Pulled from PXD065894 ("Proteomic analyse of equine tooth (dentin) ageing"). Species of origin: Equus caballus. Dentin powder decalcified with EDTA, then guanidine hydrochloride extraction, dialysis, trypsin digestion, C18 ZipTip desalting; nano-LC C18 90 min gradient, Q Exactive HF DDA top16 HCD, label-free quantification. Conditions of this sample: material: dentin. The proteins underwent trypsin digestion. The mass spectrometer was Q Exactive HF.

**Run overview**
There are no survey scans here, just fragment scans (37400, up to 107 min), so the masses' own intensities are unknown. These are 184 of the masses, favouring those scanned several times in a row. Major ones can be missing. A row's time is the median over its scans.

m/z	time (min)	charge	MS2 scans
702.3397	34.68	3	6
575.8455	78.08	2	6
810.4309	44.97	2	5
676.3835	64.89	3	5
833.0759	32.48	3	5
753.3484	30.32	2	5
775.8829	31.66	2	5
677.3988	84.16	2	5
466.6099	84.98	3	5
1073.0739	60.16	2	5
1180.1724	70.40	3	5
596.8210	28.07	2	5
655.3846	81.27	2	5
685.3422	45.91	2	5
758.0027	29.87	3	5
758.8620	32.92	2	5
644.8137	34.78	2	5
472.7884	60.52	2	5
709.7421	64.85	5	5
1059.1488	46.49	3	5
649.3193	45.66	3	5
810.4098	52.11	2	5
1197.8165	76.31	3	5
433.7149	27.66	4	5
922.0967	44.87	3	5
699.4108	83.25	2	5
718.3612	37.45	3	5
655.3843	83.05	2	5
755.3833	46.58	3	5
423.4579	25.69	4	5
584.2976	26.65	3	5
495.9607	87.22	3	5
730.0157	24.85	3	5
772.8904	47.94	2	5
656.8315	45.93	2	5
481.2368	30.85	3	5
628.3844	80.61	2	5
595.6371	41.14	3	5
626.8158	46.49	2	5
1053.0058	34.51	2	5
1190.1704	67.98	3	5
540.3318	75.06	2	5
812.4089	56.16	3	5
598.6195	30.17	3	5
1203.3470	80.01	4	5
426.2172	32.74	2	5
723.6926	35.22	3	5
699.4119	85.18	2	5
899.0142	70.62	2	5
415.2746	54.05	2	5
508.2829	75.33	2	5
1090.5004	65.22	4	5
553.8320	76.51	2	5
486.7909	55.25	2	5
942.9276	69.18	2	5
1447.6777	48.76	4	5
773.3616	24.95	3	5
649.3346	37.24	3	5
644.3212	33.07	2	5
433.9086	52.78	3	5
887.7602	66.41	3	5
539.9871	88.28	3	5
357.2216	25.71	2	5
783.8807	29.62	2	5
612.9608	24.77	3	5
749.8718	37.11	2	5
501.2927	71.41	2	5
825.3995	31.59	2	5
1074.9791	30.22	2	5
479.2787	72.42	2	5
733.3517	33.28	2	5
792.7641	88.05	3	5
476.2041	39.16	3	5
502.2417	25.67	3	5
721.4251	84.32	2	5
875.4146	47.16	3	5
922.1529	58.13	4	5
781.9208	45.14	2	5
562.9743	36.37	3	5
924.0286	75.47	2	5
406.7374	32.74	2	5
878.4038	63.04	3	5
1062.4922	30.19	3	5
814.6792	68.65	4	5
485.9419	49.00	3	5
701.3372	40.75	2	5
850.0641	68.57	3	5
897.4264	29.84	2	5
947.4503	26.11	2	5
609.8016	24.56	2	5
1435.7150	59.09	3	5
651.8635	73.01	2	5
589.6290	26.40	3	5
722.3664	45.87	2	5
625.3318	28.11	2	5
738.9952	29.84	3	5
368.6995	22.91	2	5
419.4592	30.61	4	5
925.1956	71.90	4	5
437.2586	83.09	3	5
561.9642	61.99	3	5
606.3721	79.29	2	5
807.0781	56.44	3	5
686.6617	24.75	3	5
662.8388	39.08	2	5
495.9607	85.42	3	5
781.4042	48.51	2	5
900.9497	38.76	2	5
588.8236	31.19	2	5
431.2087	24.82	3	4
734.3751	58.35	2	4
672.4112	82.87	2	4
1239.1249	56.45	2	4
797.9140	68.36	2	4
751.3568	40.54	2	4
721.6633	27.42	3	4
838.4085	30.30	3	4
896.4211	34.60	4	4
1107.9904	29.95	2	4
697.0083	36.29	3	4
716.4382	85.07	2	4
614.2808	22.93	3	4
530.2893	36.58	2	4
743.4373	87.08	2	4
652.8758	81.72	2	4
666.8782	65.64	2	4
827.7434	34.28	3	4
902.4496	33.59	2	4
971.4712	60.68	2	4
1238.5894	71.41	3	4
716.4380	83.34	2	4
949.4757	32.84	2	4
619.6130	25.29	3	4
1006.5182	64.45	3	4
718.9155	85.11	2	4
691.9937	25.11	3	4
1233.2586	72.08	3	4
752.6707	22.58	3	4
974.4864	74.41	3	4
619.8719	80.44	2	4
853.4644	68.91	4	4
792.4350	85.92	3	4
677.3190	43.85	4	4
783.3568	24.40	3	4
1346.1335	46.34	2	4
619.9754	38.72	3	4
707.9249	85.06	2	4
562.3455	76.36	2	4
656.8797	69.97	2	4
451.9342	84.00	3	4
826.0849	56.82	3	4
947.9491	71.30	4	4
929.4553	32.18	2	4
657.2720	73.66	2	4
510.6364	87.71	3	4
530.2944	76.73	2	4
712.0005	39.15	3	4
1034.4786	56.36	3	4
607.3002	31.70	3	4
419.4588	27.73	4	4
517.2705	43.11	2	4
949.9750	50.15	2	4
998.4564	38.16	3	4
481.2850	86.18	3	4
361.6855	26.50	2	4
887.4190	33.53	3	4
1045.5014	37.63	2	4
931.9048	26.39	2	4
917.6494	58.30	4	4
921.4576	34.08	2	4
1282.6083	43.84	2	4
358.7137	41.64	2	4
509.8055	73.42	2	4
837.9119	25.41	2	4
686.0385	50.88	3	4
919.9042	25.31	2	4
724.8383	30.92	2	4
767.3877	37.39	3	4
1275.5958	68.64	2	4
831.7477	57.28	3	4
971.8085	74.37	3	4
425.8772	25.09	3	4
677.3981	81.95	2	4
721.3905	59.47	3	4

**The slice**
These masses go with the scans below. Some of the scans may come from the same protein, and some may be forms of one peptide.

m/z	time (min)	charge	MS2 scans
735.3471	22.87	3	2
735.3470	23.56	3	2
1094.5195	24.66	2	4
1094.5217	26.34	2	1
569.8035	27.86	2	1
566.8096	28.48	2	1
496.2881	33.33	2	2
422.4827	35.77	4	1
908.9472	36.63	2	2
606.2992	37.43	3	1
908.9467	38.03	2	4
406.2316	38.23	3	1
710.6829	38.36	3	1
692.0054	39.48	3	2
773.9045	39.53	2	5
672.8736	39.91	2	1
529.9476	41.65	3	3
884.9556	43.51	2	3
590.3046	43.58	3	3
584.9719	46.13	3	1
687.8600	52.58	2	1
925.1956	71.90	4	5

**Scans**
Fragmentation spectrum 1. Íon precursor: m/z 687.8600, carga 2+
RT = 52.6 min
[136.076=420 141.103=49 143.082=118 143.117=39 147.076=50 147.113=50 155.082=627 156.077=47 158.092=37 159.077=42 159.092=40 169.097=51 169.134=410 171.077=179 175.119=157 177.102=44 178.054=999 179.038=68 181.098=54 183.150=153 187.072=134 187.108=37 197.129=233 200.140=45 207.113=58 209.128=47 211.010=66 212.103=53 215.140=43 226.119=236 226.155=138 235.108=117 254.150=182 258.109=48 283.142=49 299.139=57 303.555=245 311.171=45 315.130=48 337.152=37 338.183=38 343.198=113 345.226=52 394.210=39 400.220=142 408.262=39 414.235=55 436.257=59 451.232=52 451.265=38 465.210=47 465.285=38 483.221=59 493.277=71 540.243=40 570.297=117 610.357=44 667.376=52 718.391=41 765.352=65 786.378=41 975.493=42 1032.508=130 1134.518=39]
Peak identities: 147.076 y2 +GA; 343.198 y4 +PV; 400.220 y5 +G; 610.357 y7 +PI; 667.376 y8 +G; 187.072 b2 +GE; 258.109 b3 +A; 315.130 b4 +G; 483.221 b6 +PA; 540.243 b7 +G; 765.352 b10 +PAG; 975.493 b12 +PI; 1032.508 b13 +G; 465.210 b6-H2O; 159.077 a2
What it could be:
* GEAGPAGPAGPIGPVGA (prob. 0.90)

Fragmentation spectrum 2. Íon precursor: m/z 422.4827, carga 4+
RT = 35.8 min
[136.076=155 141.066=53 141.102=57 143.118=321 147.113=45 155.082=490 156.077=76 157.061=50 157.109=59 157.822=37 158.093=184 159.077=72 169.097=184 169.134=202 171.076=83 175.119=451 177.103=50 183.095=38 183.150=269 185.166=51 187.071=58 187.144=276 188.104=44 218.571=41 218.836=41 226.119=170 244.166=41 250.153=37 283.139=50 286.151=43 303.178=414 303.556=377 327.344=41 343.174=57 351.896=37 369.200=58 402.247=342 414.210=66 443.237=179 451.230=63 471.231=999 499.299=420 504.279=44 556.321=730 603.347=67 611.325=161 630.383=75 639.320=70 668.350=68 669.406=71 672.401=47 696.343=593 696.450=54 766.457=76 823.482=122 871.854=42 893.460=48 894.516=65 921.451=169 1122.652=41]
Peak identities: 175.119 y1 +R; 303.178 y3 +GA; 402.247 y4 +V; 499.299 y5 +P; 250.153 y5^2; 556.321 y6 +G; 669.406 y7 +I; 766.457 y8 +P; 823.482 y9 +G; 894.516 y10 +A; 369.200 y17^4; 343.174 b3 +RGE; 414.210 b4 +A; 471.231 b5 +G; 639.320 b7 +PA; 696.343 b8 +G; 921.451 b11 +PAG; 157.109 y1-H2O; 158.093 y1-NH3; 286.151 y3-NH3; 443.237 a5; 611.325 a7; 668.350 a8; 893.460 a11; 141.102 int(PA-CO); 155.082 int(GP); 159.077 int(GE-CO); 169.097 int(PA); 187.071 int(GE); 226.119 int(AGP); 283.139 int(GPAG); 451.230 int(PAGPAG)
What it could be:
* RGEAGPAGPAGPIGPVGAR (prob. 0.99)

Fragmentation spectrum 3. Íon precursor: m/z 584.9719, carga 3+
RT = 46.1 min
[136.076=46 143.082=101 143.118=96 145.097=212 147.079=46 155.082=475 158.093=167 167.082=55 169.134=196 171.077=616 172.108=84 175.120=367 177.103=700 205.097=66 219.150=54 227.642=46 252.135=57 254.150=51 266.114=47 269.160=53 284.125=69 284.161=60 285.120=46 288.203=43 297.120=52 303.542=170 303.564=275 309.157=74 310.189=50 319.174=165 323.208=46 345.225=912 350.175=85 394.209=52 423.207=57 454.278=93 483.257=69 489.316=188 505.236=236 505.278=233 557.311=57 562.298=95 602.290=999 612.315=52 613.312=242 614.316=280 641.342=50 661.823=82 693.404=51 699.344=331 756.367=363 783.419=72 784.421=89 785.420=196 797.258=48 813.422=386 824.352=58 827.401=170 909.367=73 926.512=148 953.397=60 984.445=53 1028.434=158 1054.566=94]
Peak identities: 175.120 y1 +R; 319.174 y3 +SG; 505.236 y5 +GE; 602.290 y6 +P; 699.344 y7 +P; 350.175 y7^2; 756.367 y8 +G; 827.401 y9 +A; 155.082 b2 +GP; 252.135 b3 +P; 309.157 b4 +G; 505.278 b6 +PV; 562.298 b7 +G; 813.422 b10 +PPG; 926.512 b11 +L; 1054.566 b13 +AG; 158.093 y1-NH3; 641.342 b8-H2O; 254.150 int(GPV); 266.114 int(PGE-H2O); 284.125 int(PGE)
What it could be:
* GPPGPVGPPGLAGPPGESGR (prob. 0.99)

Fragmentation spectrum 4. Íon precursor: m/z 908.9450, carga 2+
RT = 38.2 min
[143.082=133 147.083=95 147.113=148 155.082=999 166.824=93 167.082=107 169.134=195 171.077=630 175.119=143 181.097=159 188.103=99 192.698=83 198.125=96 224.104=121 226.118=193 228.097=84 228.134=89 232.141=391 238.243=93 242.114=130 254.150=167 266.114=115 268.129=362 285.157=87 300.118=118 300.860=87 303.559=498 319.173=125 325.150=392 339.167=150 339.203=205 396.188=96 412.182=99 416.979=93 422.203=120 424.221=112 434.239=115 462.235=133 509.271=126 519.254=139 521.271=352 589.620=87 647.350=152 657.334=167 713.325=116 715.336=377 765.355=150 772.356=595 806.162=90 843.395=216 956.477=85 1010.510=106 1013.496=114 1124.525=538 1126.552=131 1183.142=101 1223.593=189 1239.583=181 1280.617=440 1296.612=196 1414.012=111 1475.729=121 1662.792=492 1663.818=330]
Peak identities: 175.119 y1 +R; 232.141 y2 +G; 319.173 y3 +S; 715.336 y7; 772.356 y8 +G; 843.395 y9 +A; 956.477 y10 +L; 1013.496 y11 +G; 1126.552 y12 +P(+15.99); 1239.583 y13 +P(+15.99); 1296.612 y14 +G; 1662.792 y18; 155.082 b2 +GP; 268.129 b3 +P(+15.99); 325.150 b4 +G; 422.203 b5 +P; 521.271 b6 +V; 1475.729 y16-NH3; 143.082 int(P(+15.99)G-CO); 171.077 int(P(+15.99)G); 226.118 int(AGP); 254.150 int(GPV); 300.118 int(P(+15.99)GE); 339.167 int(AGPP(+15.99)); 339.203 int(LAGP); 424.221 int(P(+15.99)GPVG); 509.271 int(P(+15.99)GLAGP)
What it could be:
* GPP(+15.99)GPVGP(+15.99)P(+15.99)GLAGPP(+15.99)GESGR (prob. 0.40)
* GPP(+15.99)GP(+15.99)VGPP(+15.99)GLAGPP(+15.99)GESGR (prob. 0.30)

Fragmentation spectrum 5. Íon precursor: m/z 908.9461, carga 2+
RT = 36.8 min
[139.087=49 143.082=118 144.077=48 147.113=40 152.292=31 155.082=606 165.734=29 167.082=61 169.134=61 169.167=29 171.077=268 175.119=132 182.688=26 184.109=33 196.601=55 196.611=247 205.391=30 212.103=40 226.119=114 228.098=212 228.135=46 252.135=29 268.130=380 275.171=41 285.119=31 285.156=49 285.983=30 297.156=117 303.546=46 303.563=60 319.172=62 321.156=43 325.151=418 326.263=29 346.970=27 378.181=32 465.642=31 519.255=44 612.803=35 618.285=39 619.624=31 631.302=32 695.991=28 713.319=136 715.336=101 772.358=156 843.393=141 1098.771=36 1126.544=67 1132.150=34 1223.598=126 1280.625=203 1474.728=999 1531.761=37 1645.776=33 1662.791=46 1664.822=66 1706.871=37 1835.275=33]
Against scan 3, this peptide measures about 63.98 Da heavier. Shared peaks include scan 3's b2, y1 and y3.
Peak identities: 175.119 y1 +R; 319.172 y3 +SG; 618.285 y6 +P(+15.99)GE; 715.336 y7 +P; 772.358 y8 +G; 843.393 y9 +A; 1126.544 y12 +P(+15.99)GL; 1223.598 y13 +P; 1280.625 y14 +G; 1662.791 y18; 155.082 b2 +GP; 268.130 b3 +P(+15.99); 325.151 b4 +G; 1474.728 y16-H2O; 1531.761 y17-H2O; 1645.776 y18-NH3; 519.255 b6-H2O; 297.156 a4; 143.082 int(P(+15.99)G-CO); 171.077 int(P(+15.99)G); 226.119 int(AGP)
What it could be:
* GPP(+15.99)GP(+15.99)VGPP(+15.99)GLAGPP(+15.99)GESGR (prob. 0.70)

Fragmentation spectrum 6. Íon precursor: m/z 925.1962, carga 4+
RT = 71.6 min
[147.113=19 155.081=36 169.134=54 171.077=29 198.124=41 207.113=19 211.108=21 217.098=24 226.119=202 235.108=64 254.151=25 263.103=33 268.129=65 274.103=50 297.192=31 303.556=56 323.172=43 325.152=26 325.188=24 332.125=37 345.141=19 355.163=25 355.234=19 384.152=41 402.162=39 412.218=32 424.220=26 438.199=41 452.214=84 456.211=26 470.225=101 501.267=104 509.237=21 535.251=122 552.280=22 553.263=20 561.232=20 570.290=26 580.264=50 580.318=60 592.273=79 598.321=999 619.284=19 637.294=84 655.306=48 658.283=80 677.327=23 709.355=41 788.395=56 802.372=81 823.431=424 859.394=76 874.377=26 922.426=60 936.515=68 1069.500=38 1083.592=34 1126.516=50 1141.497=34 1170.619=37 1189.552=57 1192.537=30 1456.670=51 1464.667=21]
Peak identities: 147.113 y1 +K; 501.267 y4 +PQE; 598.321 y5 +P; 823.431 y7 +PQ; 412.218 y7^2; 936.515 y8 +L; 1083.592 y9 +F; 1170.619 y10 +S; 274.103 b3 +TGD; 345.141 b4 +A; 402.162 b5 +G; 655.306 b8 +PVG; 922.426 b11 +PP(+15.99)G; 1189.552 b14 +PP(+15.99)G; 1456.670 b17 +PP(+15.99)G; 709.355 y6-NH3; 384.152 b5-H2O; 637.294 b8-H2O; 155.081 int(GP); 171.077 int(P(+15.99)G); 198.124 int(PQ-CO); 207.113 int(FS-CO); 211.108 int(PP(+15.99)); 217.098 int(FS-H2O); 226.119 int(PQ); 235.108 int(FS); 254.151 int(GPV); 263.103 int(FD); 268.129 int(GPP(+15.99)); 323.172 int(PQP); 325.152 int(GPP(+15.99)G); 325.188 int(AGPV); 355.163 int(PQE); 438.199 int(P(+15.99)GPP(+15.99)G); 452.214 int(PPQE); 509.237 int(P(+15.99)GPPSG); 535.251 int(PP(+15.99)GPP(+15.99)G); 561.232 int(PSGGFD); 677.327 int(PQPPQE)
What it could be:
* TGDAGPVGPP(+15.99)GPP(+15.99)GPP(+15.99)GPP(+15.99)GPPSGGFDFSFLPQPPQEK (prob. 0.30)

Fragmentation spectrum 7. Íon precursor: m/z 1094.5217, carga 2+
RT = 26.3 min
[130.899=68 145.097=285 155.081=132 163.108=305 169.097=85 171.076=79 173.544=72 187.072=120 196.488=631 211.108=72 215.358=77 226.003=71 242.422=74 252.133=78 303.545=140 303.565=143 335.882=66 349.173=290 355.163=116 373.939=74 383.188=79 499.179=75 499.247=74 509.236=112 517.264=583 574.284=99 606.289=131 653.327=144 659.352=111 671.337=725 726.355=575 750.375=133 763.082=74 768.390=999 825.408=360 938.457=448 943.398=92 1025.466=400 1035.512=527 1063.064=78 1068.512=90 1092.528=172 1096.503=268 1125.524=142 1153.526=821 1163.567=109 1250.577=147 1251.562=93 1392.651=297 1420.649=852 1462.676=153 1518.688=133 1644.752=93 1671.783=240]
Peak identities: none
What it could be: not identified

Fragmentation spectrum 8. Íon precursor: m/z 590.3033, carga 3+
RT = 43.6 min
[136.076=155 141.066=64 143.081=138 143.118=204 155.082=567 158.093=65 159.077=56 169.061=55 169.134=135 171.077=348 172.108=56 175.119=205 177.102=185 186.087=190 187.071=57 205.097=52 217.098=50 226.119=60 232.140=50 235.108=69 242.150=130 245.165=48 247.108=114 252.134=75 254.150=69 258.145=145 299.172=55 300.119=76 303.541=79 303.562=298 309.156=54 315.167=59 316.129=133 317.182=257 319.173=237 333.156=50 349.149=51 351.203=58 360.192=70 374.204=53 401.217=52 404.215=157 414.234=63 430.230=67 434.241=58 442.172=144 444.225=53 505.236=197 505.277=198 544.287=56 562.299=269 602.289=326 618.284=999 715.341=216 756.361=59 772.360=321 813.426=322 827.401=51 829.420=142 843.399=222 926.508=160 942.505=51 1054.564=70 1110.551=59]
Relative to scan 3, this peptide measures about 15.99 Da heavier. The peaks in common include scan 3's b6, b7, b10, b11, b13, y1, y3 and y5. Shifted by that mass: that scan's y6 to 618.284, y7 to 715.341, y8 to 772.360, y9 to 843.399.
Peak identities: 175.119 y1 +R; 232.140 y2 +G; 319.173 y3 +S; 505.236 y5 +GE; 618.284 y6 +P(+15.99); 715.341 y7 +P; 772.360 y8 +G; 843.399 y9 +A; 1110.551 y12 +PGL; 155.082 b2 +GP; 252.134 b3 +P; 309.156 b4 +G; 505.277 b6 +PV; 562.299 b7 +G; 813.426 b10 +PPG; 926.508 b11 +L; 1054.564 b13 +AG; 158.093 y1-NH3; 544.287 b7-H2O; 143.081 int(P(+15.99)G-CO); 159.077 int(GE-CO); 169.061 int(GE-H2O); 171.077 int(P(+15.99)G); 187.071 int(GE); 226.119 int(AGP); 242.150 int(GLA); 254.150 int(GPV); 299.172 int(GLAG); 300.119 int(P(+15.99)GE); 351.203 int(PGPV)
What it could be:
* GPPGPVGPPGLAGPP(+15.99)GESGR (prob. 0.70)

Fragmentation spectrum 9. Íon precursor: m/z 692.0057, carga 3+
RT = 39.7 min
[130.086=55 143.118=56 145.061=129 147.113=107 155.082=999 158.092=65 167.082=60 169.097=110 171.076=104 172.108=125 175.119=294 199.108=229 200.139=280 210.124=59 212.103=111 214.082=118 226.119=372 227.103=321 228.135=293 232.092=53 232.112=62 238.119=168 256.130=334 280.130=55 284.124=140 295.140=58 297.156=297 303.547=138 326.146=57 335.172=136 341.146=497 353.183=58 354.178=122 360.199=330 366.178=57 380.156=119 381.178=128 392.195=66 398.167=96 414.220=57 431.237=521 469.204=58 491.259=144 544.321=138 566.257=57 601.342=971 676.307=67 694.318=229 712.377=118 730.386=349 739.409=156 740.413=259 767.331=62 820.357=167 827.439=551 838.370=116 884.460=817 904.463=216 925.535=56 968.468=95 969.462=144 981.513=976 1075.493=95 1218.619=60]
Peak identities: 175.119 y1 +R; 360.199 y3 +GQ; 431.237 y4 +A; 544.321 y5 +I; 601.342 y6 +G; 730.386 y7 +Q(+0.98); 827.439 y8 +P; 414.220 y8^2; 884.460 y9 +G; 981.513 y10 +P; 491.259 y10^2; 145.061 b2 +GS; 767.331 b10; 838.370 b11 +A; 158.092 y1-NH3; 1218.619 y13-H2O; 820.357 b11-H2O; 155.082 int(PG); 169.097 int(PA); 199.108 int(TP); 226.119 int(PGA); 227.103 int(PQ(+0.98)); 238.119 int(PGT-H2O); 256.130 int(PGT); 284.124 int(GPQ(+0.98)); 297.156 int(PAGA); 341.146 int(PGAD); 353.183 int(PGTP); 381.178 int(PGPQ(+0.98)); 398.167 int(PGADG)
What it could be:
* GSPGADGPAGAPGTPGPQ(+0.98)GIAGQR (prob. 0.99)

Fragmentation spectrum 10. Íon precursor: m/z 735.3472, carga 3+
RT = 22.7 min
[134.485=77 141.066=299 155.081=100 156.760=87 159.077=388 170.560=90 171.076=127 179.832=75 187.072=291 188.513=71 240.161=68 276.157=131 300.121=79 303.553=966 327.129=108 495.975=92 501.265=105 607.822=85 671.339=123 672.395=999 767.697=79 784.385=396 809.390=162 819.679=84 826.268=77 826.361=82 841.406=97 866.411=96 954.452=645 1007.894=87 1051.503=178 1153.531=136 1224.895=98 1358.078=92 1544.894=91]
Peak identities: 276.157 y2 +EK; 501.265 y5 +PAG; 671.339 y7 +P(+15.99)G; 784.385 y8 +P(+15.99); 841.406 y9 +G; 954.452 y10 +P(+15.99); 1051.503 y11 +P; 187.072 b2 +GE; 1153.531 b13; 809.390 y17-NH3^2; 327.129 b4-H2O; 159.077 a2; 155.081 int(GP); 171.076 int(P(+15.99)G); 300.121 int(P(+15.99)GE)
What it could be:
* GETGPAGRP(+15.99)GEAGPP(+15.99)GP(+15.99)P(+15.99)GPAGEK (prob. 0.35)

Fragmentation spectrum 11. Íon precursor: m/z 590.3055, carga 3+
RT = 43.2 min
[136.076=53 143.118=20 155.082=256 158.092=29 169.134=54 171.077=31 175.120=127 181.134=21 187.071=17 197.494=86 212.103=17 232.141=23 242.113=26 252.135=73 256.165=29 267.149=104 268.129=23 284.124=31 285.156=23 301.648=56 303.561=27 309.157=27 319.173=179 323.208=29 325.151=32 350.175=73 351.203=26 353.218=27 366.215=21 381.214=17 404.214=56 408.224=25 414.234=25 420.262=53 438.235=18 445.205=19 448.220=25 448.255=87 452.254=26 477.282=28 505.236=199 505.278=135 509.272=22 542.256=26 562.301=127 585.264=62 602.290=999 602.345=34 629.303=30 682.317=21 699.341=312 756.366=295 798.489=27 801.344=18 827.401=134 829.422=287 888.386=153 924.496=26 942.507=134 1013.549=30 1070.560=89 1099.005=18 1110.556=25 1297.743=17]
Relative to scan 3, this peptide measures about 16.00 Da heavier. Recurring here: that scan's y1, y3, y5, y6, y7, y7^2, y8 and y9. Shifted by that mass: that scan's b10 to 829.422, b11 to 942.507, b13 to 1070.560.
Peak identities: 175.120 y1 +R; 232.141 y2 +G; 319.173 y3 +S; 448.220 y4 +E; 505.236 y5 +G; 602.290 y6 +P; 301.648 y6^2; 699.341 y7 +P; 350.175 y7^2; 756.366 y8 +G; 827.401 y9 +A; 1110.556 y12 +P(+15.99)GL; 155.082 b2 +GP; 252.135 b3 +P; 309.157 b4 +G; 505.278 b6 +PV; 562.301 b7 +G; 829.422 b10 +PP(+15.99)G; 942.507 b11 +L; 1013.549 b12 +A; 1070.560 b13 +G; 158.092 y1-NH3; 585.264 y6-NH3; 682.317 y7-NH3; 924.496 b11-H2O; 477.282 a6; 171.077 int(P(+15.99)G); 187.071 int(GE); 268.129 int(GPP(+15.99)); 284.124 int(PGE); 325.151 int(GPP(+15.99)G); 351.203 int(PGPV); 381.214 int(PP(+15.99)GL); 408.224 int(PGPVG); 448.255 int(PPGPV); 452.254 int(PP(+15.99)GLA); 509.272 int(PP(+15.99)GLAG)
What it could be:
* GPPGPVGPP(+15.99)GLAGPPGESGR (prob. 0.70)

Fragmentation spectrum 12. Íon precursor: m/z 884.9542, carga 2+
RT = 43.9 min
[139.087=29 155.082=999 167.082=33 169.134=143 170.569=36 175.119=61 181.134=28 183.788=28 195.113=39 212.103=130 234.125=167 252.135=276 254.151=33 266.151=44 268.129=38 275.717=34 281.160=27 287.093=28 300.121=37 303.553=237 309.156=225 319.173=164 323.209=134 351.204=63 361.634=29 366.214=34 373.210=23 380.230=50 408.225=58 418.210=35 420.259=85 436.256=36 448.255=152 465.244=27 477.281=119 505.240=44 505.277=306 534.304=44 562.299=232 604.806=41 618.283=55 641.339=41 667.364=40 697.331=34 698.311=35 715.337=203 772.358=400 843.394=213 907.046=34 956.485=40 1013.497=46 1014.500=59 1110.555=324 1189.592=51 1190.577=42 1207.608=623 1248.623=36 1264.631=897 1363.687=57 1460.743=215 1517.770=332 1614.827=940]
Relative to scan 3, this peptide measures about 16.00 Da heavier. The peaks in common include that scan's b2, b3, b4, b6, b7, y1, y3 and y5. Moved by the same mass: that scan's y6 to 618.283, y7 to 715.337, y8 to 772.358, y9 to 843.394.
Peak identities: 175.119 y1 +R; 319.173 y3 +SG; 505.240 y5 +GE; 618.283 y6 +P(+15.99); 715.337 y7 +P; 772.358 y8 +G; 843.394 y9 +A; 956.485 y10 +L; 1013.497 y11 +G; 1110.555 y12 +P; 1207.608 y13 +P; 1264.631 y14 +G; 1363.687 y15 +V; 1460.743 y16 +P; 1517.770 y17 +G; 1614.827 y18 +P; 155.082 b2 +GP; 252.135 b3 +P; 309.156 b4 +G; 505.277 b6 +PV; 562.299 b7 +G; 697.331 y7-H2O; 698.311 y7-NH3; 1189.592 y13-H2O; 1190.577 y13-NH3; 234.125 b3-H2O; 641.339 b8-H2O; 281.160 a4; 477.281 a6; 534.304 a7; 195.113 int(PP); 254.151 int(GPV); 268.129 int(GPP(+15.99)); 300.121 int(P(+15.99)GE); 351.204 int(PGPV); 408.225 int(PGPVG); 436.256 int(PPGLA); 448.255 int(PPGPV)
What it could be:
* GPPGPVGPPGLAGPP(+15.99)GESGR (prob. 0.90)

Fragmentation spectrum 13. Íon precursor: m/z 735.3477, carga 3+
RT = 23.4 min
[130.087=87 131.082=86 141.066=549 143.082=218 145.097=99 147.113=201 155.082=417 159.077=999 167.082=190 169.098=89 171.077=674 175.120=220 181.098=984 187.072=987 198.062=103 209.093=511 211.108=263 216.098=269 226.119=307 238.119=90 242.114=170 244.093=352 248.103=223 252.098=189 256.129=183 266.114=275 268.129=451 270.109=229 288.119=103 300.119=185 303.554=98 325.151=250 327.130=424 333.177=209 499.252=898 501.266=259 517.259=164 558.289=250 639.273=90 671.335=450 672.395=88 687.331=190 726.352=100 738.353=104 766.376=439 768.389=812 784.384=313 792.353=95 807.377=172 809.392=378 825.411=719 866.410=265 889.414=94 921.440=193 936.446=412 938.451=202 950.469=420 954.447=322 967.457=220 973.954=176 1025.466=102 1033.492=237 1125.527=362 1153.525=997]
Peak identities: 147.113 y1 +K; 333.177 y3 +GE; 501.266 y5 +PA; 558.289 y6 +G; 671.335 y7 +P(+15.99); 768.389 y8 +P; 825.411 y9 +G; 938.451 y10 +P(+15.99); 187.072 b2 +GE; 288.119 b3 +T; 726.352 b8; 1025.466 b11 +P(+15.99)GE; 1153.525 b13 +AG; 130.087 y1-NH3; 921.440 y10-NH3; 1033.492 y11-H2O; 270.109 b3-H2O; 327.130 b4-H2O; 159.077 a2; 1125.527 a13; 143.082 int(P(+15.99)G-CO); 155.082 int(GP); 169.098 int(PA); 171.077 int(P(+15.99)G); 211.108 int(PP(+15.99)); 226.119 int(GPA); 238.119 int(TGP-H2O); 242.114 int(AGP(+15.99)); 256.129 int(TGP); 268.129 int(P(+15.99)GP); 300.119 int(P(+15.99)GE); 325.151 int(GPP(+15.99)G)
What it could be:
* GETGPAGRP(+15.99)GEAGP(+15.99)P(+15.99)GPP(+15.99)GPAGEK (prob. 0.65)

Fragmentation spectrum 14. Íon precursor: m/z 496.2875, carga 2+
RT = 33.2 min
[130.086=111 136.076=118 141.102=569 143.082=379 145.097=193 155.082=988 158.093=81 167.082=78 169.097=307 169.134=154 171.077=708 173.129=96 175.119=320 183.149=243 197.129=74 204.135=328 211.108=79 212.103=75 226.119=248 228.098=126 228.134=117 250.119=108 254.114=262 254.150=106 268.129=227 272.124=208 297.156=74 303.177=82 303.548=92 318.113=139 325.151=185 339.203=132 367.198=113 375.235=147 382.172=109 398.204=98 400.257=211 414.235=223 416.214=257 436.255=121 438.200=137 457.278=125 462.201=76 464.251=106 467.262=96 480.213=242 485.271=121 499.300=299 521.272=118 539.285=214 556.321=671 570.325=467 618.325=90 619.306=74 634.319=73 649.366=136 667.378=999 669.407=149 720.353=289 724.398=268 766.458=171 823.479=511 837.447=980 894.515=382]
Compared with scan 2, the neutral mass is about 695.34 Da lighter. The peaks in common include that scan's y1, y3, y5, y6, y7, y8, y9 and y10.
Peak identities: 175.119 y1 +R; 303.177 y3 +GA; 499.300 y5 +PV; 556.321 y6 +G; 669.407 y7 +I; 766.458 y8 +P; 823.479 y9 +G; 894.515 y10 +A; 169.097 b2 +PA; 226.119 b3 +G; 436.255 b5 +PI; 158.093 y1-NH3; 141.102 a2; 228.134 int(VGA); 254.150 int(GPV); 339.203 int(AGPI)
What it could be:
* PAGPIGPVGAR (prob. 0.99)

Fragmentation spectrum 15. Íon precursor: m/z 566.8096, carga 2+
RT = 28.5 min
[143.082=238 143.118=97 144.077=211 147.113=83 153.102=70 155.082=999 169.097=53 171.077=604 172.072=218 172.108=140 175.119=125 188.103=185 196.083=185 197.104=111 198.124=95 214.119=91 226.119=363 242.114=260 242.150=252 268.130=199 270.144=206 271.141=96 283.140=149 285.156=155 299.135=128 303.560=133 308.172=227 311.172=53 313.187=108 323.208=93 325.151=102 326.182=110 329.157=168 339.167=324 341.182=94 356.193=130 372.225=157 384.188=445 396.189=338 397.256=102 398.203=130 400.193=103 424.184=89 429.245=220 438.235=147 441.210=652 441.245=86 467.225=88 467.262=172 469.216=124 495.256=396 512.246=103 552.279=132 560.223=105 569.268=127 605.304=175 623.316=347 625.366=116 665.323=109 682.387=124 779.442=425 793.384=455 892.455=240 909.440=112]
Peak identities: 147.113 y1 +K; 372.225 y4 +PAG; 429.245 y5 +G; 625.366 y7 +PV; 313.187 y7^2; 682.387 y8 +G; 779.442 y9 +P; 226.119 b3 +GAP; 283.140 b4 +G; 605.304 b8; 198.124 a3
What it could be:
* GAPGAPGPVGPAGK (prob. 0.98)

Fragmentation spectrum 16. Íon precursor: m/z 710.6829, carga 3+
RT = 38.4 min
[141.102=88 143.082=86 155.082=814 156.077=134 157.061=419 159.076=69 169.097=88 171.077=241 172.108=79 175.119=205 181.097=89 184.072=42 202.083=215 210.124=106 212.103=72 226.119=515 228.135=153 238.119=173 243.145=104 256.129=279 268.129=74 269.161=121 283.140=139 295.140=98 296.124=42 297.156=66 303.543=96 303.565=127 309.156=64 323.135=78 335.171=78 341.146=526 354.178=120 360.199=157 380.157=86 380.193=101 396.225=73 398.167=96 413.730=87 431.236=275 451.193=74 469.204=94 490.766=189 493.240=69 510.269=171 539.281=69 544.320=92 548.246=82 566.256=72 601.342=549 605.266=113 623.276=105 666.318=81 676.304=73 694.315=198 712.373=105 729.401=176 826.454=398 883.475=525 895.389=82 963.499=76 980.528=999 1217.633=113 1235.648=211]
Peak identities: 175.119 y1 +R; 360.199 y3 +GQ; 431.236 y4 +A; 544.320 y5 +I; 601.342 y6 +G; 729.401 y7 +Q; 826.454 y8 +P; 413.730 y8^2; 883.475 y9 +G; 980.528 y10 +P; 490.766 y10^2; 1235.648 y13 +PGT; 202.083 b2 +(+57.02)-GS; 895.389 b11; 712.373 y7-NH3; 963.499 y10-NH3; 1217.633 y13-H2O; 184.072 b2-H2O; 141.102 int(PA-CO); 155.082 int(PG); 159.076 int(GT); 169.097 int(PA); 226.119 int(PQ); 238.119 int(PGT-H2O); 256.129 int(PGT); 283.140 int(GPQ); 297.156 int(PAGA); 341.146 int(PGAD); 380.193 int(PGPQ); 396.225 int(PQGI); 398.167 int(PGADG)
What it could be:
* (+57.02)-GSPGADGPAGAPGTPGPQGIAGQR (prob. 0.40)

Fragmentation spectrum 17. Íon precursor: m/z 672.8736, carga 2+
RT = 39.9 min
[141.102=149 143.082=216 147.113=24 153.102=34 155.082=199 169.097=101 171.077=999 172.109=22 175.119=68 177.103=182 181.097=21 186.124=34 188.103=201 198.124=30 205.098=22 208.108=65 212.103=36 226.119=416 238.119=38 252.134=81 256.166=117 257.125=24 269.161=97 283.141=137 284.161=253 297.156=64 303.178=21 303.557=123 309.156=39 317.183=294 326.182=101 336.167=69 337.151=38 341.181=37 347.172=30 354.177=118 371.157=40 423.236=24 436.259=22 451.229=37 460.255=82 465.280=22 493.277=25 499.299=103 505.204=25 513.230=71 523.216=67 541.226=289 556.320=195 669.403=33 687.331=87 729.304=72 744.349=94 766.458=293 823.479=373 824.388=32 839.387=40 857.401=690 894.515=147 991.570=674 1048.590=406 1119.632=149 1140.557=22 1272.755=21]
Against scan 2, this peptide measures about 342.17 Da lighter. The peaks in common include scan 2's y1, y3, y5, y6, y7, y8, y9 and y10. Shifted by that mass: scan 2's b7 to 297.156 (b4 here), b8 to 354.177 (b5 here).
Peak identities: 175.119 y1 +R; 303.178 y3 +GA; 499.299 y5 +PV; 556.320 y6 +G; 669.403 y7 +I; 766.458 y8 +P; 823.479 y9 +G; 894.515 y10 +A; 991.570 y11 +P; 1048.590 y12 +G; 1119.632 y13 +A; 226.119 b3 +AGP; 297.156 b4 +A; 354.177 b5 +G; 451.229 b6 +P; 208.108 b3-H2O; 336.167 b5-H2O; 198.124 a3; 269.161 a4; 326.182 a5; 423.236 a6; 283.141 int(GPAG); 436.259 int(PAGPI); 493.277 int(PAGPIG)
What it could be:
* AGPAGPAGPIGPVGAR (prob. 0.99)

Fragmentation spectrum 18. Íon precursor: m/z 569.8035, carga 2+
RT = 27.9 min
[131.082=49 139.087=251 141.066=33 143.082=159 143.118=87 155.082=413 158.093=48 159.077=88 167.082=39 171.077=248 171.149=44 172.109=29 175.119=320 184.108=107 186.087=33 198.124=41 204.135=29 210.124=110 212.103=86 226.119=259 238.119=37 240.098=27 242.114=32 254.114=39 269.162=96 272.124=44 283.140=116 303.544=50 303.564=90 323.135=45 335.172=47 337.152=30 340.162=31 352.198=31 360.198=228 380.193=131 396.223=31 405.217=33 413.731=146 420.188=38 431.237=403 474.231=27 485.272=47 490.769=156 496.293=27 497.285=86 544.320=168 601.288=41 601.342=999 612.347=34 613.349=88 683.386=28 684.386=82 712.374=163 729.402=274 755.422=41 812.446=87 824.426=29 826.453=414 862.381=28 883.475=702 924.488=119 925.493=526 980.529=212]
Relative to scan 9, the neutral mass is about 935.40 Da lighter. The peaks in common include scan 9's y1, y3, y4, y5 and y6.
Peak identities: 175.119 y1 +R; 360.198 y3 +GQ; 431.237 y4 +A; 544.320 y5 +I; 601.342 y6 +G; 729.402 y7 +Q; 826.453 y8 +P; 413.731 y8^2; 883.475 y9 +G; 980.529 y10 +P; 490.769 y10^2; 159.077 b2 +GT; 158.093 y1-NH3; 712.374 y7-NH3; 405.217 y8-NH3^2; 141.066 b2-H2O; 238.119 b3-H2O; 131.082 a2; 155.082 int(PG); 186.087 int(QG); 198.124 int(PQ-CO); 226.119 int(PQ); 283.140 int(GPQ); 340.162 int(GPQG); 380.193 int(PGPQ); 396.223 int(PQGI)
What it could be:
* GTPGPQGIAGQR (prob. 0.99)

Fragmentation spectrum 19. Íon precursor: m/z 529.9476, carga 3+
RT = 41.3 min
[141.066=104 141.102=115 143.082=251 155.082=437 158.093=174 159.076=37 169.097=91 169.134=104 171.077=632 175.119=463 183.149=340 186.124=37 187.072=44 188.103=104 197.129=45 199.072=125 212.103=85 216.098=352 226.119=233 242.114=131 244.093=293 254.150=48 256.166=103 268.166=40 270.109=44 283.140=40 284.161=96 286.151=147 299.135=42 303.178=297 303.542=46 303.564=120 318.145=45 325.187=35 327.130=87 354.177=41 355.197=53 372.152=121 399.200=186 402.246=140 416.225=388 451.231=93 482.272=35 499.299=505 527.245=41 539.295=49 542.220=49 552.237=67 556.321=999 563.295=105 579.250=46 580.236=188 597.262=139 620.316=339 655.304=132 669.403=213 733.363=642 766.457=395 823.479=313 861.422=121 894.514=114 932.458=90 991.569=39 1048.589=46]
Relative to scan 2, this peptide measures about 99.08 Da lighter. Recurring here: scan 2's y3, y4, y5, y6, y7, y8, y9 and y10. Shifted by that mass: scan 2's b3 to 244.093 (b2 here), b5 to 372.152 (b4 here), b8 to 597.262 (b7 here).
Peak identities: 175.119 y1 +R; 303.178 y3 +GA; 402.246 y4 +V; 499.299 y5 +P; 556.321 y6 +G; 669.403 y7 +I; 766.457 y8 +P; 823.479 y9 +G; 894.514 y10 +A; 991.569 y11 +P; 1048.589 y12 +G; 244.093 b2 +(+57.02)-GE; 372.152 b4 +AG; 597.262 b7 +PAG; 158.093 y1-NH3; 286.151 y3-NH3; 482.272 y5-NH3; 539.295 y6-NH3; 579.250 b7-H2O; 216.098 a2; 141.102 int(PA-CO); 155.082 int(GP); 169.097 int(PA); 169.134 int(PV-CO); 197.129 int(PV); 226.119 int(AGP); 254.150 int(GPV); 268.166 int(GPI); 283.140 int(GPAG); 325.187 int(GPIG); 451.231 int(PAGPAG)
What it could be:
* (+57.02)-GEAGPAGPAGPIGPVGAR (prob. 0.65)
* GE(+57.02)AGPAGPAGPIGPVGAR (prob. 0.10)

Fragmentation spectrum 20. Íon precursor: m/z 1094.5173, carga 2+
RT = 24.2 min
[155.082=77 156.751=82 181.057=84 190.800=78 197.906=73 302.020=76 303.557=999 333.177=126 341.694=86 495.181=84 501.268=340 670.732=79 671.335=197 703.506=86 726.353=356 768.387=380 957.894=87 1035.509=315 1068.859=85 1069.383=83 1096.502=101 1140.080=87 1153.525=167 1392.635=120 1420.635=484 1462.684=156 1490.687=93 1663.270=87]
Peak identities: 333.177 y3 +GEK; 501.268 y5 +PA; 671.335 y7 +P(+15.99)G; 768.387 y8 +P; 1035.509 y11 +PP(+15.99)G; 1462.684 y16; 726.353 b8; 1096.502 b12; 1153.525 b13 +G; 1420.635 b16 +PP(+15.99)G; 155.082 int(GP)
What it could be:
* GETGPAGRP(+15.99)GEAGPP(+15.99)GPP(+15.99)GPAGEK (prob. 0.35)

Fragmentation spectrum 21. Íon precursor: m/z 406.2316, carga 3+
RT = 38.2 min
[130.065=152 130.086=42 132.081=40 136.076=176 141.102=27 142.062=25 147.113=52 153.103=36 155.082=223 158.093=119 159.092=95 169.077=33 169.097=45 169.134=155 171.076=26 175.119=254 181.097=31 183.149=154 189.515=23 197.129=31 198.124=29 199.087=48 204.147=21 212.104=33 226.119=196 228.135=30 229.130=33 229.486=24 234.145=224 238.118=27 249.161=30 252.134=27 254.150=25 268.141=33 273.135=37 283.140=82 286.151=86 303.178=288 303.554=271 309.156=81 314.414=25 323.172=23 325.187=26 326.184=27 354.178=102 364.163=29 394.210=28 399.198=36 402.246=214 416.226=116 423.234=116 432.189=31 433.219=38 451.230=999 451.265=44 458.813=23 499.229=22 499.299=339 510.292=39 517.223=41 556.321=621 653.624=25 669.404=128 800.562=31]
Relative to scan 17, this peptide measures about 128.06 Da lighter. The peaks in common include scan 17's y1, y3, y5, y6 and y7. Shifted by that mass: that scan's b4 to 169.097 (b2 here), b5 to 226.119 (b3 here), b6 to 323.172 (b4 here).
Peak identities: 175.119 y1 +R; 303.178 y3 +GA; 402.246 y4 +V; 499.299 y5 +P; 556.321 y6 +G; 669.404 y7 +I; 169.097 b2 +PA; 226.119 b3 +G; 323.172 b4 +P; 394.210 b5 +A; 451.230 b6 +G; 158.093 y1-NH3; 229.130 y2-NH3; 286.151 y3-NH3; 433.219 b6-H2O; 141.102 a2; 198.124 a3; 423.234 a6; 155.082 int(GP); 169.134 int(PV-CO); 197.129 int(PV); 228.135 int(VGA); 254.150 int(GPV); 283.140 int(GPAG); 325.187 int(GPIG)
What it could be:
* PAGPAGPIGPVGAR (prob. 0.99)

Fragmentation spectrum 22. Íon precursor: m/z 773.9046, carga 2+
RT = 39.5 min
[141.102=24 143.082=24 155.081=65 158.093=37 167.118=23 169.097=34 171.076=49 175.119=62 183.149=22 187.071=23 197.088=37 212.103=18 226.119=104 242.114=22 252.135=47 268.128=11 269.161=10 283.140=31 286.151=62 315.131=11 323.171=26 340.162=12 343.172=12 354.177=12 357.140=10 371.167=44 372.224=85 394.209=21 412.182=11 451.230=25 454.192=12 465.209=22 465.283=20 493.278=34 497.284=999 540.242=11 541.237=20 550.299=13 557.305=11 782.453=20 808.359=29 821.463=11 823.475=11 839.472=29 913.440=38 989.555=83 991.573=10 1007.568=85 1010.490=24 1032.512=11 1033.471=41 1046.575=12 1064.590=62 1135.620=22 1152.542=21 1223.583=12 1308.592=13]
Compared with scan 1, the neutral mass is about 172.09 Da heavier. The peaks in common include that scan's b2, b4, b7 and b13. Shifted by that mass: that scan's y7 to 782.453 (y8 here), y8 to 839.472 (y9 here).
Peak identities: 175.119 y1 +R; 782.453 y8; 839.472 y9 +G; 1007.568 y11 +PA; 1064.590 y12 +G; 1135.620 y13 +A; 187.071 b2 +GE; 315.131 b4 +AG; 412.182 b5 +P; 540.242 b7 +AG; 1032.512 b13; 158.093 y1-NH3; 286.151 y3-NH3; 465.209 b6-H2O
What it could be:
* GEAGPAGPAGPIGP(+15.99)VGAR (prob. 0.60)
* GEAGPAGPAGP(+15.99)IGPVGAR (prob. 0.10)

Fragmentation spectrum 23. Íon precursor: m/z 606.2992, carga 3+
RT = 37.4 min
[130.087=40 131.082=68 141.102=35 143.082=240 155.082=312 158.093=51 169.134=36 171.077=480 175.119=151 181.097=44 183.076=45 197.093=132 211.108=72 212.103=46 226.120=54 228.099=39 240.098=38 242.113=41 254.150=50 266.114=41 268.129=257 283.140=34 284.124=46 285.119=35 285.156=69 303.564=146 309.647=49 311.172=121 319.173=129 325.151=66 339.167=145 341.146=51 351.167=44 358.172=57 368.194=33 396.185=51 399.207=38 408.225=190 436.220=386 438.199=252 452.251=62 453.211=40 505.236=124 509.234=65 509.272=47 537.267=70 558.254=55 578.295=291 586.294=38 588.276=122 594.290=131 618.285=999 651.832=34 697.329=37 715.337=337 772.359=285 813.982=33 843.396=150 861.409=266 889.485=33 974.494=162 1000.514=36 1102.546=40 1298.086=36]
Compared with scan 12, this peptide measures about 47.98 Da heavier. Recurring here: scan 12's y1, y3, y5, y6, y7, y8 and y9.
Peak identities: 175.119 y1 +R; 319.173 y3 +SG; 505.236 y5 +GE; 618.285 y6 +P(+15.99); 309.647 y6^2; 715.337 y7 +P; 358.172 y7^2; 772.359 y8 +G; 843.396 y9 +A; 171.077 b2 +GP(+15.99); 284.124 b3 +P(+15.99); 341.146 b4 +G; 438.199 b5 +P; 537.267 b6 +V; 594.290 b7 +G; 861.409 b10 +PP(+15.99)G; 974.494 b11 +L; 1102.546 b13 +AG; 158.093 y1-NH3; 697.329 y7-H2O; 266.114 b3-H2O; 143.082 a2; 509.272 a6; 155.082 int(GP); 211.108 int(PP(+15.99)); 226.120 int(AGP); 254.150 int(GPV); 268.129 int(P(+15.99)GP); 311.172 int(GPVG); 325.151 int(GPP(+15.99)G); 339.167 int(AGPP(+15.99)); 452.251 int(PP(+15.99)GLA)
What it could be:
* GP(+15.99)P(+15.99)GPVGPP(+15.99)GLAGPP(+15.99)GESGR (prob. 0.60)
* GPP(+15.99)GP(+15.99)VGPP(+15.99)GLAGPP(+15.99)GESGR (prob. 0.10)

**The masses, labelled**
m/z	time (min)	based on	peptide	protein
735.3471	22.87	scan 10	GETGPAGRP(+15.99)GEAGPP(+15.99)GP(+15.99)P(+15.99)GPAGEK (only a guess)	COL1A1, if the peptide is right
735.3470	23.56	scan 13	GETGPAGRP(+15.99)GEAGP(+15.99)P(+15.99)GPP(+15.99)GPAGEK (uncertain)	COL1A1, if the peptide is right
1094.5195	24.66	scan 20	GETGPAGRP(+15.99)GEAGPP(+15.99)GPP(+15.99)GPAGEK (only a guess)	COL1A1, if the peptide is right
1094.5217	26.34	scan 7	unassigned	-
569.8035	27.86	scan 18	GTPGPQGIAGQR	COL1A1
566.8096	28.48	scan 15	GAPGAPGPVGPAGK	COL1A1
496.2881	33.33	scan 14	PAGPIGPVGAR	COL1A1
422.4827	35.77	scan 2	RGEAGPAGPAGPIGPVGAR	COL1A1
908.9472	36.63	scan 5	GPP(+15.99)GP(+15.99)VGPP(+15.99)GLAGPP(+15.99)GESGR (uncertain)	COL1A1, if the peptide is right
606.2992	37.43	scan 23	GP(+15.99)P(+15.99)GPVGPP(+15.99)GLAGPP(+15.99)GESGR (uncertain)	COL1A1, if the peptide is right
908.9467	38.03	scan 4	GPP(+15.99)GPVGP(+15.99)P(+15.99)GLAGPP(+15.99)GESGR (only a guess)	COL1A1, if the peptide is right
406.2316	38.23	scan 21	PAGPAGPIGPVGAR	COL1A1
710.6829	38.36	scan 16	(+57.02)-GSPGADGPAGAPGTPGPQGIAGQR (only a guess)	COL1A1, if the peptide is right
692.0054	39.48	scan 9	GSPGADGPAGAPGTPGPQ(+0.98)GIAGQR	COL1A1
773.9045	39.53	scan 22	GEAGPAGPAGPIGP(+15.99)VGAR (uncertain)	COL1A1, if the peptide is right
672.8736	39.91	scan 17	AGPAGPAGPIGPVGAR	COL1A1
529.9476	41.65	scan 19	(+57.02)-GEAGPAGPAGPIGPVGAR (uncertain)	COL1A1, if the peptide is right
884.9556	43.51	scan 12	GPPGPVGPPGLAGPP(+15.99)GESGR	COL1A1
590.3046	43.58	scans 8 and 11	GPPGPVGPPGLAGPP(+15.99)GESGR (uncertain)	COL1A1, if the peptide is right
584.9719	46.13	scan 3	GPPGPVGPPGLAGPPGESGR	COL1A1
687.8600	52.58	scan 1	GEAGPAGPAGPIGPVGA	COL1A1
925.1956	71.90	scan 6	TGDAGPVGPP(+15.99)GPP(+15.99)GPP(+15.99)GPP(+15.99)GPPSGGFDFSFLPQPPQEK (only a guess)	COL1A1, if the peptide is right

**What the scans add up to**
- Scans 1, 2, 3, 9, 12, 14, 15, 17, 18 and 21: 9 peptides of Collagen type I alpha 1 chain (COL1A1, A0A9L0RB71). These scans cover residues 926-949, 986-1005, 1040-1053 and 1057-1075 of its 1455 residues. Scans 4, 5, 6, 8, 10, 11, 13, 16, 19, 20, 22 and 23 may belong here too.